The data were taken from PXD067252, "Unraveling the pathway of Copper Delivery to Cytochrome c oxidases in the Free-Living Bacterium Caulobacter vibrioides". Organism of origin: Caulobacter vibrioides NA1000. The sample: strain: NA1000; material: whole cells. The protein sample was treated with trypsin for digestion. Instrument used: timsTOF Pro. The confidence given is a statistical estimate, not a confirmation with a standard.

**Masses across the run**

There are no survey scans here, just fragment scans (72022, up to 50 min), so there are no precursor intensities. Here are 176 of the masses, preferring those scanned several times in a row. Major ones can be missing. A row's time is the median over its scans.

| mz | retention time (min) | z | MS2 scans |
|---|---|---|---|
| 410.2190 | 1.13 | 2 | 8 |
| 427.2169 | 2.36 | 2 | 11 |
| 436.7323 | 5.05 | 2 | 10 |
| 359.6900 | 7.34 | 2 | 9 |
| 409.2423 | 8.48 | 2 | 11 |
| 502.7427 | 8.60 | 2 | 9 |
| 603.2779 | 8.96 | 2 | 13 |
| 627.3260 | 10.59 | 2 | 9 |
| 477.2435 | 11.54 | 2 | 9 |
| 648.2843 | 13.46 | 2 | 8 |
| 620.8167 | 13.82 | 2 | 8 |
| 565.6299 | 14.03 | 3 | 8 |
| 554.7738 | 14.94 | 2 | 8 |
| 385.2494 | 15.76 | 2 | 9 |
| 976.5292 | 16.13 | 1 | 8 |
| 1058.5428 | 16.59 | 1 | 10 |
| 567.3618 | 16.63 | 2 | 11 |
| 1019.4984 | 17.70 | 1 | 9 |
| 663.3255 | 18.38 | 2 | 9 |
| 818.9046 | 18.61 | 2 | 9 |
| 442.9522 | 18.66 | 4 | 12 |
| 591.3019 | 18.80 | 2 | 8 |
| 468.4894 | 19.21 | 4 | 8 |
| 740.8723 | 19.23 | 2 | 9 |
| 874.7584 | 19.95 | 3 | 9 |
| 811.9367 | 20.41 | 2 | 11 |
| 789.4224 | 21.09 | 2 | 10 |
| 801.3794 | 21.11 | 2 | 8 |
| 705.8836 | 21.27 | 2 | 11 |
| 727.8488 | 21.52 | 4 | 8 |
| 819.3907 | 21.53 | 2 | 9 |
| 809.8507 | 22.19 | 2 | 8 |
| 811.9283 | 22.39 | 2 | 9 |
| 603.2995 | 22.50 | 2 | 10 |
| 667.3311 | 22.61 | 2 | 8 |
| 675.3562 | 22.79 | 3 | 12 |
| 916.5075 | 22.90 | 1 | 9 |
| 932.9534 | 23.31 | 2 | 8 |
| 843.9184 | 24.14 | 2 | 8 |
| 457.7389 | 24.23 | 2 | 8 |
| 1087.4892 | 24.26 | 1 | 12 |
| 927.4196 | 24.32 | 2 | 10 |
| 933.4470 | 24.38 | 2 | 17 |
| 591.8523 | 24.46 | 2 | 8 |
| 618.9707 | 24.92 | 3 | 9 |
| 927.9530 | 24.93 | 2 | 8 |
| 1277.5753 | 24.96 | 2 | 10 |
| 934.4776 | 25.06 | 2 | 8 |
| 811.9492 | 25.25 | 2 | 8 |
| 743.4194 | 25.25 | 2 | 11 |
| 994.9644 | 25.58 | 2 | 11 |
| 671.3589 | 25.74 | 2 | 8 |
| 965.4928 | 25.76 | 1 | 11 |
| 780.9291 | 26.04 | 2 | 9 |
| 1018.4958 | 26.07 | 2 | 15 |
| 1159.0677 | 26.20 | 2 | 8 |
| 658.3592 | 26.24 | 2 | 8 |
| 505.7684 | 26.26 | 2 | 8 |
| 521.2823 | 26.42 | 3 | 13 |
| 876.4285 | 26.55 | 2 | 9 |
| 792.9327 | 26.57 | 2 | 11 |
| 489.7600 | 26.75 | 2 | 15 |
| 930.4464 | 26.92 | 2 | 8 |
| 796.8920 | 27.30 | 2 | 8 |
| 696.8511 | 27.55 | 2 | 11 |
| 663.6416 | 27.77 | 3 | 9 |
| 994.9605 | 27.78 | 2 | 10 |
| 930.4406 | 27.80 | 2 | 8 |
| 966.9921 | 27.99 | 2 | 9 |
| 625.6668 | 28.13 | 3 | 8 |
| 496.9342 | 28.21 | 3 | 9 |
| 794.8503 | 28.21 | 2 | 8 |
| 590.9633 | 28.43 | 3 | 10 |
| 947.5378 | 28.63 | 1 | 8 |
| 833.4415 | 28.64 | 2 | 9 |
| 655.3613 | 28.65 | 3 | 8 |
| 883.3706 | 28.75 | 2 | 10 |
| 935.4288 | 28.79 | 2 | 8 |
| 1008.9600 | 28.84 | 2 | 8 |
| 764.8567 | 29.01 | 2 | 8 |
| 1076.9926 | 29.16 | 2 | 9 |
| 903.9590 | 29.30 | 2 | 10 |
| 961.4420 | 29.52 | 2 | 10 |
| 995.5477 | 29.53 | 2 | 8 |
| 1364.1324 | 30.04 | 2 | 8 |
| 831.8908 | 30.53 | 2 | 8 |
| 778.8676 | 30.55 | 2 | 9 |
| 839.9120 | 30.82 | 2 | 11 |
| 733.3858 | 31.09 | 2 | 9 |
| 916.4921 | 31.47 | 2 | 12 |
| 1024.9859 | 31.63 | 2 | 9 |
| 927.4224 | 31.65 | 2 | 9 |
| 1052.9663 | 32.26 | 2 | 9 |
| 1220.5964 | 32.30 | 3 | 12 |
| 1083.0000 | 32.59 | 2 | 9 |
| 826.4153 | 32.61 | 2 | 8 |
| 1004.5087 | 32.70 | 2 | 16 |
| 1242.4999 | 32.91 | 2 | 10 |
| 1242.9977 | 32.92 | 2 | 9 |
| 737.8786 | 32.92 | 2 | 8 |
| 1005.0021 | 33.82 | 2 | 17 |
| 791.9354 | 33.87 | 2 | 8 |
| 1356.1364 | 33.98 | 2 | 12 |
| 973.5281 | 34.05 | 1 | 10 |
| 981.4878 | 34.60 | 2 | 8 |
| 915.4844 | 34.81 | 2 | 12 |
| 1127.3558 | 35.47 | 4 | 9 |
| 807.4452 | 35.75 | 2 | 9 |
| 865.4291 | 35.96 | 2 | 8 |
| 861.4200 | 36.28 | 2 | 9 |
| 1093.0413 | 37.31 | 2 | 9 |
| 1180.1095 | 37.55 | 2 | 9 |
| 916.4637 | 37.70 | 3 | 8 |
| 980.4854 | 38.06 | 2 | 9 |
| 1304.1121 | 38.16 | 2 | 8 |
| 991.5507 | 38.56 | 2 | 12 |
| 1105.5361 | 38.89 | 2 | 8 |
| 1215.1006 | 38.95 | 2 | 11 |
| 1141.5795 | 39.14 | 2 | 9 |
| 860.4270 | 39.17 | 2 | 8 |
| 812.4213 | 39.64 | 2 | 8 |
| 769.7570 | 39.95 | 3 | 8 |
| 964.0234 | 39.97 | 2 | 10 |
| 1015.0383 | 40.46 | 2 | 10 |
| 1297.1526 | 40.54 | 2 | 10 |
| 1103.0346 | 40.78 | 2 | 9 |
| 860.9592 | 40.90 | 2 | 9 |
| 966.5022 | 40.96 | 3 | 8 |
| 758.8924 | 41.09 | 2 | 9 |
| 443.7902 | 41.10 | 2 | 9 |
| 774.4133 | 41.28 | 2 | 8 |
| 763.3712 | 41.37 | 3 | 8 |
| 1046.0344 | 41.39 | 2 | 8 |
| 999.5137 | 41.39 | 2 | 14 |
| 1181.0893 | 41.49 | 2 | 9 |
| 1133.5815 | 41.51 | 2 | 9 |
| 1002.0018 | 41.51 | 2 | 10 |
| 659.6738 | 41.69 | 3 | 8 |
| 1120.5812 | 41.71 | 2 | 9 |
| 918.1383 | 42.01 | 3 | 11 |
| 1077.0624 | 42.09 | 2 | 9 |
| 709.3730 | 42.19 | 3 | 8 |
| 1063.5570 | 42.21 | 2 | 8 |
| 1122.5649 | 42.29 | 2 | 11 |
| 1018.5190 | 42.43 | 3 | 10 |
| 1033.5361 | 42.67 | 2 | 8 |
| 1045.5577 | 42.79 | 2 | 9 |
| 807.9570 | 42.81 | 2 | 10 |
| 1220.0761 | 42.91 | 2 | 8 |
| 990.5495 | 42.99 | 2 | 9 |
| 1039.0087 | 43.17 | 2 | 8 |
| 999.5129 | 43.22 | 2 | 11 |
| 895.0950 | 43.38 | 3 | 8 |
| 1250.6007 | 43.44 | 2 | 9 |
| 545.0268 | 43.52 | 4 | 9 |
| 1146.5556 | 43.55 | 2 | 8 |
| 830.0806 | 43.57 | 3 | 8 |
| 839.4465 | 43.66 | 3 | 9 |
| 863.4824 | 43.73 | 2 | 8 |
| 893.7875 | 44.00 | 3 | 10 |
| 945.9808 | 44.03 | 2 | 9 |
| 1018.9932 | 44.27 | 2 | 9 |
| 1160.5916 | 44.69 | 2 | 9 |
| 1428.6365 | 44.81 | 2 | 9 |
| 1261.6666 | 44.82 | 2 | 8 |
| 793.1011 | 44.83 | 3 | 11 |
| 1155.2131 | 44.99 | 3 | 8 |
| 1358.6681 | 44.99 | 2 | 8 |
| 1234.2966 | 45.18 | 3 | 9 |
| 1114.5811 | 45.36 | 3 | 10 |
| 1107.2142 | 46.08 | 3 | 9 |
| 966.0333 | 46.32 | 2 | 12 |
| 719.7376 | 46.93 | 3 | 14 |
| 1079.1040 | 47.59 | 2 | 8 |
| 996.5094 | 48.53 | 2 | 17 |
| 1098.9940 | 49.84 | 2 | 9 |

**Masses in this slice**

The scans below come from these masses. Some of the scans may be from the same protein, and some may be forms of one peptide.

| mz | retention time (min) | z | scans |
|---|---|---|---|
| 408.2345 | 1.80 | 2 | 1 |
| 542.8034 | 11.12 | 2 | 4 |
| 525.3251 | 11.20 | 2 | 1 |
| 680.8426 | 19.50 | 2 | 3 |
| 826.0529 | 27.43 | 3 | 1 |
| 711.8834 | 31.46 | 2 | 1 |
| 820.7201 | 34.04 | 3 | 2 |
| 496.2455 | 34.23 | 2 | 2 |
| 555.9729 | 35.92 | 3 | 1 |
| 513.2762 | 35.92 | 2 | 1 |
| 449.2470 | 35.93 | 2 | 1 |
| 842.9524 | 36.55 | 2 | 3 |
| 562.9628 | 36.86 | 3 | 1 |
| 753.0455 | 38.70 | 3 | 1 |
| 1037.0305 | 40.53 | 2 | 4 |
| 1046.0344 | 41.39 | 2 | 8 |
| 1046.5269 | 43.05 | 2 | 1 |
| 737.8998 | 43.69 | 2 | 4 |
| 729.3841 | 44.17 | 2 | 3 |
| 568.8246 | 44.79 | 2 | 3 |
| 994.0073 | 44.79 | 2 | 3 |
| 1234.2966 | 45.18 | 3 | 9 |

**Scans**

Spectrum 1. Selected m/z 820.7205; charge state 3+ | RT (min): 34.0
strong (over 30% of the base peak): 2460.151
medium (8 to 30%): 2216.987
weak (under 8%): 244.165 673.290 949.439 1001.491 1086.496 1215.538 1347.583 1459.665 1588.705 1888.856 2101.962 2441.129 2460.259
Identified fragments: y_2+ 244.165, b_6+ 673.290, b_8+ 949.439, y_9+ 1001.491, b_9+ 1086.496, b_10+ 1215.538, b_12+ 1459.665, b_13+ 1588.705, b_16+ 1888.856, b_18+ 2101.962, b_19+ 2216.987, precursor+ 2460.151
Call: TREGNDLYHEMIESNVNVDPK (0.90)
Source protein: ATP synthase subunit beta (atpD, Q9A2V9)

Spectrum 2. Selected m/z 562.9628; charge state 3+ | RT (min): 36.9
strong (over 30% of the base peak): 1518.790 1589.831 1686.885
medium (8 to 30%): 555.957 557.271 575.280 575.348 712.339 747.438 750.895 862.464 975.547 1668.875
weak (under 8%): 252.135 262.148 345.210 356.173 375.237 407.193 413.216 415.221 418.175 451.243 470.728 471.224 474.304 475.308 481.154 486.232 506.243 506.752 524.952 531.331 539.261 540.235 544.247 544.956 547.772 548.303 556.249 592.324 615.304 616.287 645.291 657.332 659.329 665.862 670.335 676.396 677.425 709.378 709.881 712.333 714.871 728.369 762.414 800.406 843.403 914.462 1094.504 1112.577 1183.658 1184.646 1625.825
Identified fragments: b_3-H2O+ 252.135, y_2+ 262.148, internal FAH 356.173, y_3+ 375.237, internal ATSF 407.193, b_8++ 413.216, b_9++ 470.728, y_4+ 474.304, b_5-H2O+ 486.232, b_10++ 506.243, b_11-H2O++ 547.772, y_10-NH3++ 548.303, b_6-H2O+ 557.271, b_6+ 575.280, y_5+ 575.348, y_11++ 592.324, y_12++ 665.862, y_6+ 676.396, y_13++ 709.378, y_13++ isotope 709.881, b_7+ 712.339, y_7+ 747.438, y_14-H2O++ 750.895, y_8+ 862.464, y_9+ 975.547, y_11+ 1183.658, y_14+ 1518.790, y_15+ 1589.831, precursor+ 1686.885
Call: PATSFAHLDATTVLSR (0.99)
Source protein: ATP synthase subunit beta (atpD, Q9A2V9)

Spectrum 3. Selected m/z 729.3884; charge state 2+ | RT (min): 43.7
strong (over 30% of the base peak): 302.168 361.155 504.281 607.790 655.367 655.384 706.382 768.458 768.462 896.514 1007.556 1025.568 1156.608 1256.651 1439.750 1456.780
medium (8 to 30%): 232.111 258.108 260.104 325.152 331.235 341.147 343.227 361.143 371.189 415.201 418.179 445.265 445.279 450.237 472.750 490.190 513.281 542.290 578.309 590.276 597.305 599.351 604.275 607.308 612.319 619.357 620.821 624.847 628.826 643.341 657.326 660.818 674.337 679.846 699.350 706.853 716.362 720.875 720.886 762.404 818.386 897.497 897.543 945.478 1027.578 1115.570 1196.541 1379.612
Identified fragments: b_3+ 302.168, internal IN[-17.0265]N 325.152, y_3+ 331.235, internal TMQ 361.155, b_4-H2O+ 415.201, y_4+ 445.279, y_9-H2O++ 504.281, y_9++ 513.281, y_5+ 542.290, y_11-NH3++ 620.821, y_6+ 655.384, precursor-NH3++ 720.875, y_7+ 768.462, y_8+ 897.497, y_9-H2O+ 1007.556, y_9+ 1025.568, y_10+ 1156.608
Call: TVTMQELIN[-17.0265]NIAK (0.65); TVTMQELINN[-17.0265]IAK (0.05)
Positional isomers that this scan does not fully resolve.
Source protein: ATP synthase subunit beta (atpD, Q9A2V9), if the peptide is right

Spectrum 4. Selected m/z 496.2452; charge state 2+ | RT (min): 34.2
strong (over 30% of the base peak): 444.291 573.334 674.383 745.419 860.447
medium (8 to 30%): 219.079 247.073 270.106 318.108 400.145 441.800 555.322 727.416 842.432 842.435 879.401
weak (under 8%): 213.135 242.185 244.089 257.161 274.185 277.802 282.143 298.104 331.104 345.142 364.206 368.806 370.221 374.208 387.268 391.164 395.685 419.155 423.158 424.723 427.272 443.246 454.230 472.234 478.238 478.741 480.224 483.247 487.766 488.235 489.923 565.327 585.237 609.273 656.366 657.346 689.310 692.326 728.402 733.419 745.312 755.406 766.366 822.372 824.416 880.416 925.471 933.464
Identified fragments: a_2+ 219.079, b_2+ 247.073, y_2-NH3+ 257.161, y_2+ 274.185, b_3+ 318.108, y_7-H2O++ 364.206, y_3+ 387.268, a_4+ 391.164, b_4+ 419.155, y_4-NH3+ 427.272, y_4+ 444.291, y_5-H2O+ 555.322, y_5+ 573.334, y_6-H2O+ 656.366, y_6-NH3+ 657.346, y_6+ 674.383, y_7-H2O+ 727.416, y_7-NH3+ 728.402, y_7+ 745.419, y_8-H2O+ 842.435, y_8+ 860.447
Call: MDATEGLVR (0.99)
Source protein: ATP synthase subunit beta (atpD, Q9A2V9)

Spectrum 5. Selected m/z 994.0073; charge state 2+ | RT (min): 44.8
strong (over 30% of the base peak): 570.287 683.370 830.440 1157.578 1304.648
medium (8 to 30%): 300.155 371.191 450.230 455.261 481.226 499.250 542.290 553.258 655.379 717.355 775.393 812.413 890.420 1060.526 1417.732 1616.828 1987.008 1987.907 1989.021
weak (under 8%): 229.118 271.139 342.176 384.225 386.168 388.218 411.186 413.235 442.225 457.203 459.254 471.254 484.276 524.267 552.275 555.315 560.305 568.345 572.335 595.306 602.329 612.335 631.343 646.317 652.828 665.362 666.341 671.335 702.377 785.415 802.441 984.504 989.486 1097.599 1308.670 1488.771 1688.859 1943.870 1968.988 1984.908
Identified fragments: b_2+ 229.118, internal AAQ 271.139, b_3+ 300.155, internal AAQA 342.176, b_4+ 371.191, internal IAAQ 384.225, y_4+ 450.230, a_5+ 471.254, b_5+ 499.250, a_6+ 542.290, b_6-H2O+ 552.275, b_6-NH3+ 553.258, b_6+ 570.287, y_12++ 652.828, a_7+ 655.379, b_7-H2O+ 665.362, b_7-NH3+ 666.341, b_7+ 683.370, y_7+ 775.393, a_8+ 802.441, b_8+ 830.440, y_8+ 890.420, y_9+ 989.486, y_10+ 1060.526, b_11+ 1097.599, y_11+ 1157.578, y_12+ 1304.648, y_13+ 1417.732, y_14+ 1488.771, y_15+ 1616.828, precursor+ 1987.008
Call: DIAAQAIFPAVDPLDSTSR (0.99)
Source protein: ATP synthase subunit beta (atpD, Q9A2V9)

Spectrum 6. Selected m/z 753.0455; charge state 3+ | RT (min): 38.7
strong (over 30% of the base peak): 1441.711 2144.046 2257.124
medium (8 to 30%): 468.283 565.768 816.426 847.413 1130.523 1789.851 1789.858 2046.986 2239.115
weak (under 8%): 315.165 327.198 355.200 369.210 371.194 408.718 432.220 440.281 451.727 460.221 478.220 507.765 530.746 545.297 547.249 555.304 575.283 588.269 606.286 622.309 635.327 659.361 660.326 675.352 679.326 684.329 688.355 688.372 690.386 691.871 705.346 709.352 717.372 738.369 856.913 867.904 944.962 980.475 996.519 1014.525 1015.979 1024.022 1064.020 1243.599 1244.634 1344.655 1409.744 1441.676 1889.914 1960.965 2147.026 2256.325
Identified fragments: internal SAVG 315.165, internal PSAV 355.200, b_4+ 369.210, internal LQE 371.194, y_3+ 432.220, b_5+ 468.283, y_4+ 545.297, y_10++ 565.768, internal PSAVGY 575.283, y_11++ 622.309, b_7+ 688.372, b_8+ 816.426, y_7+ 847.413, y_17++ 944.962, y_18++ 980.475, b_10-H2O+ 996.519, b_10+ 1014.525, y_20-NH3++ 1064.020, y_10+ 1130.523, y_11+ 1243.599, y_12+ 1344.655, y_13+ 1441.711, y_16+ 1789.851, y_19+ 2046.986, y_20+ 2144.046, precursor+ 2257.124
Call: IPSAVGYQPTLAT[-18.0106]EMGNLQER (0.60); IPSAVGYQPTLATE[-18.0106]MGNLQER (0.25)
Positional isomers that this scan does not fully resolve.
Source protein: ATP synthase subunit beta (atpD, Q9A2V9)

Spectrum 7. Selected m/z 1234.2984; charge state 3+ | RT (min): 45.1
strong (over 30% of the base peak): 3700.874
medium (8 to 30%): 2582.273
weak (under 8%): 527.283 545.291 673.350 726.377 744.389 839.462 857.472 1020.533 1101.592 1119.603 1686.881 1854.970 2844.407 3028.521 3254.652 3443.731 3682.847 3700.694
Identified fragments: b_6-H2O+ 527.283, b_6+ 545.291, b_7+ 673.350, b_8-H2O+ 726.377, b_8+ 744.389, b_9-H2O+ 839.462, b_9+ 857.472, b_10+ 1020.533, b_11-H2O+ 1101.592, b_11+ 1119.603, y_16+ 1686.881, y_18+ 1854.970, y_25+ 2582.273, y_27+ 2844.407, y_29+ 3028.521, y_33+ 3443.731, precursor+ 3700.874
Call: GSITSVQAIYVPADDLTDPAPATSFAHLDATTVLSR (0.90)
Source protein: ATP synthase subunit beta (atpD, Q9A2V9)

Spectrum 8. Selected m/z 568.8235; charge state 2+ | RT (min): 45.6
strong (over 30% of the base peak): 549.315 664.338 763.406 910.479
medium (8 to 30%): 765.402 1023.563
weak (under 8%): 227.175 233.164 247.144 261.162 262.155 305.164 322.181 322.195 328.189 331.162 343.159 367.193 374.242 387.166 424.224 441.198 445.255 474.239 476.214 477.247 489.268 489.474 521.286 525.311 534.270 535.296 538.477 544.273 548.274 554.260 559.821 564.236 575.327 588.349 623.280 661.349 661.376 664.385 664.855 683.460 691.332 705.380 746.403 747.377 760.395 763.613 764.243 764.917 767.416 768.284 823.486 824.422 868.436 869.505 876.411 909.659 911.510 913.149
Identified fragments: b_2+ 227.175, internal LF-CO 233.164, internal FV 247.144, internal LF 261.162, y_2-NH3+ 305.164, internal DNI 343.159, b_3+ 374.242, internal FVDN 476.214, y_4+ 549.315, precursor-H2O++ 559.821, b_5+ 588.349, y_5+ 664.338, y_6+ 763.406, y_7+ 910.479, y_8+ 1023.563
Call: LLFVDNIFR (0.98)
Source protein: ATP synthase subunit beta (atpD, Q9A2V9)

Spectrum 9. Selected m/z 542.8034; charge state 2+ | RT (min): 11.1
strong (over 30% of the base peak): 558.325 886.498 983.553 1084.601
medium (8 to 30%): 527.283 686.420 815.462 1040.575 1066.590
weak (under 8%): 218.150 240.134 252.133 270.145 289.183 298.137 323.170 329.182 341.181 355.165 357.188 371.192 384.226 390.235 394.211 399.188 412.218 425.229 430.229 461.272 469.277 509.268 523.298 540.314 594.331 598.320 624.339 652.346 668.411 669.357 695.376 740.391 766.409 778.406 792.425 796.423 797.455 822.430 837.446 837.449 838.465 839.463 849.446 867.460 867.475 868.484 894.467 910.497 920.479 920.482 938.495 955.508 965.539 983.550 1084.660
Identified fragments: y_2+ 218.150, b_3-H2O+ 252.133, b_3+ 270.145, internal PAE 298.137, internal AEK 329.182, internal PATA 341.181, a_4+ 371.192, y_4+ 390.235, b_4+ 399.188, internal PATAA 412.218, b_9-H2O++ 425.229, y_5+ 461.272, b_5-H2O+ 509.268, b_5+ 527.283, y_6-H2O+ 540.314, y_6+ 558.325, b_6+ 624.339, y_7-H2O+ 668.411, y_7+ 686.420, b_7+ 695.376, b_8-H2O+ 778.406, b_8+ 796.423, y_8-H2O+ 797.455, y_8+ 815.462, a_9+ 839.463, b_9-H2O+ 849.446, b_9+ 867.460, y_9-H2O+ 868.484, y_9+ 886.498, a_10+ 910.497, b_10-H2O+ 920.482, b_10+ 938.495, y_10-H2O+ 965.539, y_10+ 983.553, precursor+ 1084.601
Call: TPAEKPATAAK (0.99)
Source protein: ATP synthase subunit beta (atpD, Q9A2V9)

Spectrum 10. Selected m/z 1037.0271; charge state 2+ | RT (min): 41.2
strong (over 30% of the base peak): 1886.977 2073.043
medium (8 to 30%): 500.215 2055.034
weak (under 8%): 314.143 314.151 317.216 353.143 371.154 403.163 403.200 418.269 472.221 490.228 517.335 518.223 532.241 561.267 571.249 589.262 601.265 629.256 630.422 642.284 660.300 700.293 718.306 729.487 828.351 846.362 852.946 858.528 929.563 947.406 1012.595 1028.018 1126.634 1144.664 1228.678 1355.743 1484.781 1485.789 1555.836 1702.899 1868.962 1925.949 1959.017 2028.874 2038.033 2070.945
Identified fragments: y_3+ 317.216, b_4-H2O+ 353.143, b_4+ 371.154, internal APSF 403.200, y_4+ 418.269, a_5+ 490.228, b_5-H2O+ 500.215, y_5+ 517.335, b_5+ 518.223, internal PSFAE 532.241, a_6+ 561.267, b_6-H2O+ 571.249, b_6+ 589.262, y_6+ 630.422, internal PSFAEQ 660.300, b_7-H2O+ 700.293, b_7+ 718.306, y_7+ 729.487, b_8-H2O+ 828.351, b_8+ 846.362, y_8+ 858.528, y_9+ 929.563, b_9+ 947.406, y_10+ 1012.595, precursor-H2O++ 1028.018, y_11+ 1126.634, y_13+ 1355.743, y_14+ 1484.781, y_14+ isotope 1485.789, y_15+ 1555.836, y_16+ 1702.899, y_18-H2O+ 1868.962, y_18+ 1886.977, precursor+ 2073.043
Call: DAPSFAEQTNT[-18.0106]AEVLVTGIK (0.85)
Source protein: ATP synthase subunit beta (atpD, Q9A2V9)

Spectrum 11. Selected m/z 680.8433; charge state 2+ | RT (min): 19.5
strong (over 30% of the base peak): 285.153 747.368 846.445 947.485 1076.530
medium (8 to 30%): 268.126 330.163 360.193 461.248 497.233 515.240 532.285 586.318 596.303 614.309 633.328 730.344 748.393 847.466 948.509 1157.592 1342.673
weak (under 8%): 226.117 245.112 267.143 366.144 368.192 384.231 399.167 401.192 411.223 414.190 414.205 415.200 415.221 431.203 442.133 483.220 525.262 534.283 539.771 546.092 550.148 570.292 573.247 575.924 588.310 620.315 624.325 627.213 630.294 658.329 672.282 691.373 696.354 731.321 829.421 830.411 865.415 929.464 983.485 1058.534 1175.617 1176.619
Identified fragments: b_3-H2O+ 267.143, b_3-NH3+ 268.126, b_3+ 285.153, internal VET 330.163, y_3+ 360.193, b_4+ 414.205, y_4+ 461.248, b_5-H2O+ 497.233, b_5+ 515.240, y_5+ 532.285, a_6+ 586.318, y_11++ 588.310, b_6-H2O+ 596.303, b_6+ 614.309, y_6+ 633.328, y_7-NH3+ 730.344, y_7+ 747.368, b_8+ 829.421, y_8+ 846.445, y_9-H2O+ 929.464, y_9+ 947.485, b_10-H2O+ 983.485, y_10-H2O+ 1058.534, y_10+ 1076.530, y_11-H2O+ 1157.592, y_11+ 1175.617, y_11+ isotope 1176.619
Call: NAVETVNTATGQR (0.99)
Source protein: ATP synthase subunit beta (atpD, Q9A2V9)

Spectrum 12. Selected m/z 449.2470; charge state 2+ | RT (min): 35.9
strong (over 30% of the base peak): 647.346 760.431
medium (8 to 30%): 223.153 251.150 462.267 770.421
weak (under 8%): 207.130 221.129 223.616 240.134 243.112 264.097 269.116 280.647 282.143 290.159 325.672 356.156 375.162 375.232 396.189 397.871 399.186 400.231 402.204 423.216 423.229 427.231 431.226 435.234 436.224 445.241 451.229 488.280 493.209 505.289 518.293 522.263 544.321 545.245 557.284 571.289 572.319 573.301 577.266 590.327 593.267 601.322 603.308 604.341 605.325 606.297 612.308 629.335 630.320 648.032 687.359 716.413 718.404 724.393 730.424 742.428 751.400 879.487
Identified fragments: a_2+ 223.153, b_2+ 251.150, b_3-H2O+ 290.159, y_3+ 375.232, y_4-NH3+ 445.241, y_4+ 462.267, y_5-H2O+ 572.319, y_5-NH3+ 573.301, y_5+ 590.327, b_6-H2O+ 606.297, y_6-H2O+ 629.335, y_6-NH3+ 630.320, y_6+ 647.346, y_7-H2O+ 742.428, y_7+ 760.431
Call: HLGQSTVR (0.99)
Source protein: ATP synthase subunit beta (atpD, Q9A2V9)

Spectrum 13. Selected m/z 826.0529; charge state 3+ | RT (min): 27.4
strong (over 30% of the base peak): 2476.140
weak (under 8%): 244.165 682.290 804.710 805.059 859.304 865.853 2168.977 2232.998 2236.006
Identified fragments: y_2+ 244.165, b_19-CH4SO+ 2168.977, b_19+ 2232.998, precursor+ 2476.140
Call: TREGNDLYHEM[+15.9949]IESNVNVDPK (0.60)
Source protein: ATP synthase subunit beta (atpD, Q9A2V9), if the peptide is right

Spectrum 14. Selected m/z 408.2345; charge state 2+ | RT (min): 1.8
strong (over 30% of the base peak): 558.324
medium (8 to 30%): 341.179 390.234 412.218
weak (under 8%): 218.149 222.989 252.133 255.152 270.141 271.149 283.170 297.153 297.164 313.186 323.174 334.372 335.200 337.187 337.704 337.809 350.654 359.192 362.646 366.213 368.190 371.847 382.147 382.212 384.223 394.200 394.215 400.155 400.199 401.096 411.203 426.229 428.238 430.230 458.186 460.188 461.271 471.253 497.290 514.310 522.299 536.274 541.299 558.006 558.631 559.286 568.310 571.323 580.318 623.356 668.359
Relative to scan 9, this peptide measures about 269.14 Da lighter. Recurring here: that scan's y_2+, y_4+, y_5+ and y_6+.
Identified fragments: y_2+ 218.149, y_6-NH3++ 271.149, y_7-NH3++ 335.200, b_3-H2O+ 337.187, internal PATA 341.179, y_4+ 390.234, internal PATAA 412.218, y_5+ 461.271, y_6-NH3+ 541.299, y_6+ 558.324
Call: EKPATAAK (0.95)
Source protein: ATP synthase subunit beta (atpD, Q9A2V9)

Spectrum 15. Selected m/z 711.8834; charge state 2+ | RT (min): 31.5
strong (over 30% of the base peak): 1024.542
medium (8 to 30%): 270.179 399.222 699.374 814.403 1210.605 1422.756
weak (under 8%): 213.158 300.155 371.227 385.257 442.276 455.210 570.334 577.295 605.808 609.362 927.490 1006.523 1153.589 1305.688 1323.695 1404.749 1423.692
Identified fragments: b_2+ 213.158, b_3+ 270.179, internal IGE 300.155, a_4+ 371.227, y_3+ 385.257, b_4+ 399.222, y_4+ 442.276, internal EPID 455.210, y_5+ 570.334, y_10++ 577.295, y_11++ 605.808, b_6+ 609.362, y_6+ 699.374, y_7+ 814.403, y_8+ 927.490, y_9-H2O+ 1006.523, y_9+ 1024.542, y_10+ 1153.589, y_11+ 1210.605, y_12-H2O+ 1305.688, y_12+ 1323.695, precursor+ 1422.756
Call: VIGEPIDEQGPIR (0.99)
Source protein: ATP synthase subunit beta (atpD, Q9A2V9)

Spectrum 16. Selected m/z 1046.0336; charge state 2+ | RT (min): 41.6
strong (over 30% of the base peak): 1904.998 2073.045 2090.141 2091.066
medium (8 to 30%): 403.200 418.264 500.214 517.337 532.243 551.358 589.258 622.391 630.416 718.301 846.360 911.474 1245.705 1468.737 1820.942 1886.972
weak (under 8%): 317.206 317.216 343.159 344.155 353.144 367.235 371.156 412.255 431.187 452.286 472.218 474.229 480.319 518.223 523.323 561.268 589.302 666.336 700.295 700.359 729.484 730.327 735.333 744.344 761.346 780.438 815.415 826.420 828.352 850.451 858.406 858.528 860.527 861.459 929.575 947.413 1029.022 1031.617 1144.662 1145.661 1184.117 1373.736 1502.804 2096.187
Relative to scan 10, the neutral mass is about 18.01 Da heavier. Shared peaks include scan 10's b_9+, y_3+, y_4+, y_5+, y_6+, y_7+, y_8+ and y_9+. Shifted by that mass: scan 10's y_11+ to 1144.662, y_13+ to 1373.736, y_14+ to 1502.804, y_18+ to 1904.998.
Identified fragments: y_3+ 317.216, a_4+ 343.159, internal QTN 344.155, b_4-H2O+ 353.144, b_4+ 371.156, internal APSF 403.200, y_4+ 418.264, b_5-H2O+ 500.214, y_5+ 517.337, b_5+ 518.223, a_6+ 561.268, b_6+ 589.258, y_6+ 630.416, b_7-H2O+ 700.295, b_7+ 718.301, y_7+ 729.484, b_8-H2O+ 828.352, b_8+ 846.360, y_8+ 858.528, y_9+ 929.575, b_9+ 947.413, y_11+ 1144.662, y_11+ isotope 1145.661, y_12+ 1245.705, y_13+ 1373.736, y_14+ 1502.804, y_18-H2O+ 1886.972, y_18+ 1904.998, precursor+ 2091.066
Call: DAPSFAEQTNTAEVLVTGIK (0.99)
Source protein: ATP synthase subunit beta (atpD, Q9A2V9)

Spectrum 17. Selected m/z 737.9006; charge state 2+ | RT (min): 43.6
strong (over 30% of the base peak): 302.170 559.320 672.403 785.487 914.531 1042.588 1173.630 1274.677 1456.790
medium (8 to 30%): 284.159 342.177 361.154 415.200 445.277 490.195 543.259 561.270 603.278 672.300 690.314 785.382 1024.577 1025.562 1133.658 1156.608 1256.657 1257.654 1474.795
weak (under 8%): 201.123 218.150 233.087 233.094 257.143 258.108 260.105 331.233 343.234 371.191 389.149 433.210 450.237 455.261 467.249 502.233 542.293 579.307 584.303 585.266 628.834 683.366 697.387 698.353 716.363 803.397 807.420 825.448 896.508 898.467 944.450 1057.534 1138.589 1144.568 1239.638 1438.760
Identified fragments: b_2+ 201.123, y_2+ 218.150, internal TM 233.094, internal QE 258.108, internal MQ 260.105, b_3-H2O+ 284.159, b_3+ 302.170, y_3+ 331.233, internal INN 342.177, internal TMQ 361.154, internal QEL 371.191, internal MQE 389.149, b_4-H2O+ 415.200, b_4+ 433.210, y_4+ 445.277, internal LINN 455.261, internal TMQE 490.195, internal MQEL 502.233, y_5-NH3+ 542.293, b_5-H2O+ 543.259, y_5+ 559.320, b_5+ 561.270, y_11-H2O++ 628.834, b_6-H2O+ 672.300, y_6+ 672.403, b_6+ 690.314, b_7-H2O+ 785.382, y_7+ 785.487, b_7+ 803.397, b_8-H2O+ 898.467, y_8+ 914.531, y_9-H2O+ 1024.577, y_9-NH3+ 1025.562, y_9+ 1042.588, b_10+ 1144.568, y_10-NH3+ 1156.608, y_10+ 1173.630, b_11-H2O+ 1239.638, y_11-H2O+ 1256.657, b_11+ 1257.654, y_11+ 1274.677, precursor+ 1474.795
Call: TVTMQELINNIAK (0.99)
Source protein: ATP synthase subunit beta (atpD, Q9A2V9)

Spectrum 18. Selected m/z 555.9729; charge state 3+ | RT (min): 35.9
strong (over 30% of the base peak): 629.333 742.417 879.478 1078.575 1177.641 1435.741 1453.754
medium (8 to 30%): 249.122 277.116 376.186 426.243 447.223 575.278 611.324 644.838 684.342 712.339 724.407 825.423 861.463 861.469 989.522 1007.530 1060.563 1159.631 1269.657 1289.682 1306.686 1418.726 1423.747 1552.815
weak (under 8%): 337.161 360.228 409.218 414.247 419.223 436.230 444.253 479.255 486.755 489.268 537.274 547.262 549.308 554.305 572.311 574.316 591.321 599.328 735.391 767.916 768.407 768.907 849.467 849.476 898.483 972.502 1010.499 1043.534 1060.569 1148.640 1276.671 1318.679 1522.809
Identified fragments: internal FE-CO 249.122, internal FE 277.116, internal AQH 337.161, b_3+ 360.228, internal VFE 376.186, y_4-H2O+ 426.243, y_12+++ 436.230, y_4+ 444.253, internal FEVA 447.223, b_4+ 489.268, y_5-H2O+ 554.305, y_5+ 572.311, y_6-H2O+ 611.324, y_6+ 629.333, y_12-H2O++ 644.838, y_7-H2O+ 724.407, y_7+ 742.417, y_14-H2O++ 767.916, y_14-NH3++ 768.407, y_14-NH3++ isotope 768.907, y_8-H2O+ 861.469, y_8+ 879.478, y_9-H2O+ 989.522, y_9+ 1007.530, y_10-H2O+ 1060.563, y_10+ 1078.575, y_11-H2O+ 1159.631, y_11+ 1177.641, y_12+ 1306.686, y_13-H2O+ 1435.741, y_13+ 1453.754, y_14+ 1552.815
Call: LVFEVAQHLGQST[-18.0106]VR (0.50); LVFEVAQHLGQS[-18.0106]TVR (0.35)
Positional isomers that this scan does not fully resolve.
Source protein: ATP synthase subunit beta (atpD, Q9A2V9)

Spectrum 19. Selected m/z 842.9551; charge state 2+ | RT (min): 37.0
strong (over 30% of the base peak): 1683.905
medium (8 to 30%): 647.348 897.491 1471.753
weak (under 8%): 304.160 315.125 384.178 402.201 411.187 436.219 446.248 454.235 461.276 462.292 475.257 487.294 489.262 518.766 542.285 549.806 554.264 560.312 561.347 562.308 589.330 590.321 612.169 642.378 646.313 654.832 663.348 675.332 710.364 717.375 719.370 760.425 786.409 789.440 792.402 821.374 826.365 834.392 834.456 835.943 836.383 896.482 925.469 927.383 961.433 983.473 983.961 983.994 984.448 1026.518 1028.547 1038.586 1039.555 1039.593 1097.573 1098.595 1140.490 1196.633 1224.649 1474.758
Against scan 12, this peptide measures about 787.42 Da heavier. Recurring here: that scan's y_5+, y_6+ and y_7+.
Identified fragments: b_8-H2O++ 454.235, a_4+ 461.276, internal VFEV 475.257, b_4+ 489.262, y_5+ 590.321, y_6+ 647.348, y_12-NH3++ 654.832, y_12++ 663.348, y_7+ 760.425, y_14++ 786.409, precursor-NH3++ 834.456, y_8+ 897.491, b_8+ 925.469, y_9+ 1026.518, y_10+ 1097.573, y_11+ 1196.633
Call: LVFEVAQ[+0.9840]HLGQSTVR (0.99)
Source protein: ATP synthase subunit beta (atpD, Q9A2V9)

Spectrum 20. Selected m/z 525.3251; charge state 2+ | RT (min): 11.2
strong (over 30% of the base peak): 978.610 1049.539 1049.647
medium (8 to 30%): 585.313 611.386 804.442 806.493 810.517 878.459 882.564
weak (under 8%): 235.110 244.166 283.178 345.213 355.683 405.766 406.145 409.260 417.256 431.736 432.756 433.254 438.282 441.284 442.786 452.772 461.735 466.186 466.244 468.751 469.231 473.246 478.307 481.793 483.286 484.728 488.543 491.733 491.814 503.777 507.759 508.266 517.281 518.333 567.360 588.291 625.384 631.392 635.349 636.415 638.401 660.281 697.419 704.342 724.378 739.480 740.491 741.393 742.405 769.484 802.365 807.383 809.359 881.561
Identified fragments: y_2+ 244.166, y_8++ 405.766, y_9++ 441.284, y_5+ 483.286, b_6+ 567.360, y_6+ 611.386, y_7+ 739.480, b_9+ 806.493, y_8+ 810.517, y_9+ 881.561, y_10+ 978.610, precursor+ 1049.647
Call: APAAKKPAAPK (0.99)
Source protein: ATP synthase subunit beta (atpD, Q9A2V9)

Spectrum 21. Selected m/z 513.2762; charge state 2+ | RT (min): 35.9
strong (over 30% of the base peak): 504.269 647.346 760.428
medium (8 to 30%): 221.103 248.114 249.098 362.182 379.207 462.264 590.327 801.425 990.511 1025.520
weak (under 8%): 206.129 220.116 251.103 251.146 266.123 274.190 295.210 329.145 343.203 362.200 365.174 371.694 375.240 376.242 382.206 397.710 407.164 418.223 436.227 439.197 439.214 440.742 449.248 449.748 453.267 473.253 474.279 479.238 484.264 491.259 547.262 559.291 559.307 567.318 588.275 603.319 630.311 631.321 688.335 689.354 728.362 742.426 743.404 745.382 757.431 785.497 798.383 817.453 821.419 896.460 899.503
Compared with scan 12, the neutral mass is about 128.06 Da heavier. The peaks in common include that scan's y_3+, y_4+, y_5+, y_6+ and y_7+. Shifted by that mass: scan 12's b_2+ to 379.207 (b_3+ here).
Identified fragments: b_2-H2O+ 248.114, b_2-NH3+ 249.098, b_2+ 266.123, y_2+ 274.190, b_3-NH3+ 362.182, y_3+ 375.240, b_3+ 379.207, b_4-H2O+ 418.223, b_4+ 436.227, y_8-NH3++ 440.742, y_8++ 449.248, y_4+ 462.264, precursor-H2O++ 504.269, b_5-NH3+ 547.262, y_5+ 590.327, y_6-NH3+ 630.311, y_6+ 647.346, y_7-H2O+ 742.426, y_7-NH3+ 743.404, y_7+ 760.428
Call: QHLGQSTVR (0.99)
Source protein: ATP synthase subunit beta (atpD, Q9A2V9)

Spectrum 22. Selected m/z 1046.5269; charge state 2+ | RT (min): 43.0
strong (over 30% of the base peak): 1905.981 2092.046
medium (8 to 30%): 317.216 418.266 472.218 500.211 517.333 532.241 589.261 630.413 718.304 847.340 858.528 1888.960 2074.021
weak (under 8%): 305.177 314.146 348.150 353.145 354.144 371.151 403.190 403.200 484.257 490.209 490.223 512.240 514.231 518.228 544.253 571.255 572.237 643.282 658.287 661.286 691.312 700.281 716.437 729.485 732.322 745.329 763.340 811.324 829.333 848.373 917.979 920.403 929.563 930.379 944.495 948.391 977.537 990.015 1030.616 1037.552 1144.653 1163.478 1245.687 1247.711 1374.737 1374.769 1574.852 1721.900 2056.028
Compared with scan 16, the neutral mass is about 0.99 Da heavier. Recurring here: that scan's y_4+, y_5+, y_6+, y_7+, y_8+, y_9+, y_11+ and y_12+. Shifted by that mass: scan 16's b_8+ to 847.340, b_9+ to 948.391, y_13+ to 1374.737, y_18+ to 1905.981.
Identified fragments: y_3+ 317.216, b_4-H2O+ 353.145, b_4+ 371.151, y_4+ 418.266, b_5-H2O+ 500.211, y_5+ 517.333, b_5+ 518.228, internal PSFAE 532.241, b_6-H2O+ 571.255, b_6+ 589.261, y_6+ 630.413, b_7-H2O+ 700.281, b_7+ 718.304, y_7+ 729.485, b_8-H2O+ 829.333, b_8+ 847.340, y_8+ 858.528, y_9+ 929.563, b_9-H2O+ 930.379, y_18-H2O++ 944.495, b_9+ 948.391, y_10+ 1030.616, y_11+ 1144.653, b_11+ 1163.478, y_12+ 1245.687, y_13+ 1374.737, y_15+ 1574.852, y_16+ 1721.900, y_18-NH3+ 1888.960, y_18+ 1905.981, precursor+ 2092.046
Call: DAPSFAEQ[+0.9840]TNTAEVLVTGIK (0.99)
Source protein: ATP synthase subunit beta (atpD, Q9A2V9)

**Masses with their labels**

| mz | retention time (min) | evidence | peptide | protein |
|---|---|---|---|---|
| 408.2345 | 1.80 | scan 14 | EKPATAAK | atpD |
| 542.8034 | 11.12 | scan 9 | TPAEKPATAAK | atpD |
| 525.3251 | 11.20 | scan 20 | APAAKKPAAPK | atpD |
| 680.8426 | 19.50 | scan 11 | NAVETVNTATGQR | atpD |
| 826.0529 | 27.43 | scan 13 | TREGNDLYHEM[+15.9949]IESNVNVDPK (uncertain) | atpD, if the peptide is right |
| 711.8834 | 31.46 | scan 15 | VIGEPIDEQGPIR | atpD |
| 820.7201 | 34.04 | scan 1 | TREGNDLYHEMIESNVNVDPK | atpD |
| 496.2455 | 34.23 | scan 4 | MDATEGLVR | atpD |
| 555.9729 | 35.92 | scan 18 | LVFEVAQHLGQST[-18.0106]VR (site uncertain) | atpD |
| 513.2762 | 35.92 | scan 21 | QHLGQSTVR | atpD |
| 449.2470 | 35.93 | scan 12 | HLGQSTVR | atpD |
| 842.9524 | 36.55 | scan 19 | LVFEVAQ[+0.9840]HLGQSTVR | atpD |
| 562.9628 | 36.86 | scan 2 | PATSFAHLDATTVLSR | atpD |
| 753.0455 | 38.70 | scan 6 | IPSAVGYQPTLAT[-18.0106]EMGNLQER (site uncertain) | atpD |
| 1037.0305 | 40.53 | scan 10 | DAPSFAEQTNT[-18.0106]AEVLVTGIK | atpD |
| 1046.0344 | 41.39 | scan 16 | DAPSFAEQTNTAEVLVTGIK | atpD |
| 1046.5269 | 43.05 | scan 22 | DAPSFAEQ[+0.9840]TNTAEVLVTGIK | atpD |
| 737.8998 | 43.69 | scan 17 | TVTMQELINNIAK | atpD |
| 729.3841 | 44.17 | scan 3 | TVTMQELIN[-17.0265]NIAK (uncertain) | atpD, if the peptide is right |
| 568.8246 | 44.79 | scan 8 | LLFVDNIFR | atpD |
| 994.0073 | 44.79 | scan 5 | DIAAQAIFPAVDPLDSTSR | atpD |
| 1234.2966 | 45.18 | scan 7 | GSITSVQAIYVPADDLTDPAPATSFAHLDATTVLSR | atpD |

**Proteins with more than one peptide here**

- Scans 1, 2, 4, 5, 6, 7, 8, 9, 10, 11, 12, 14, 15, 16, 17, 18, 19, 20, 21 and 22: 17 peptides of ATP synthase subunit beta (atpD, Q9A2V9). These scans cover residues 4-14, 38-48, 88-115, 119-127, 153-165, 175-194, 219-231, 246-266, 314-322, 337-357 and 364-418 of its 539 residues. Scans 3 and 13 may belong here too.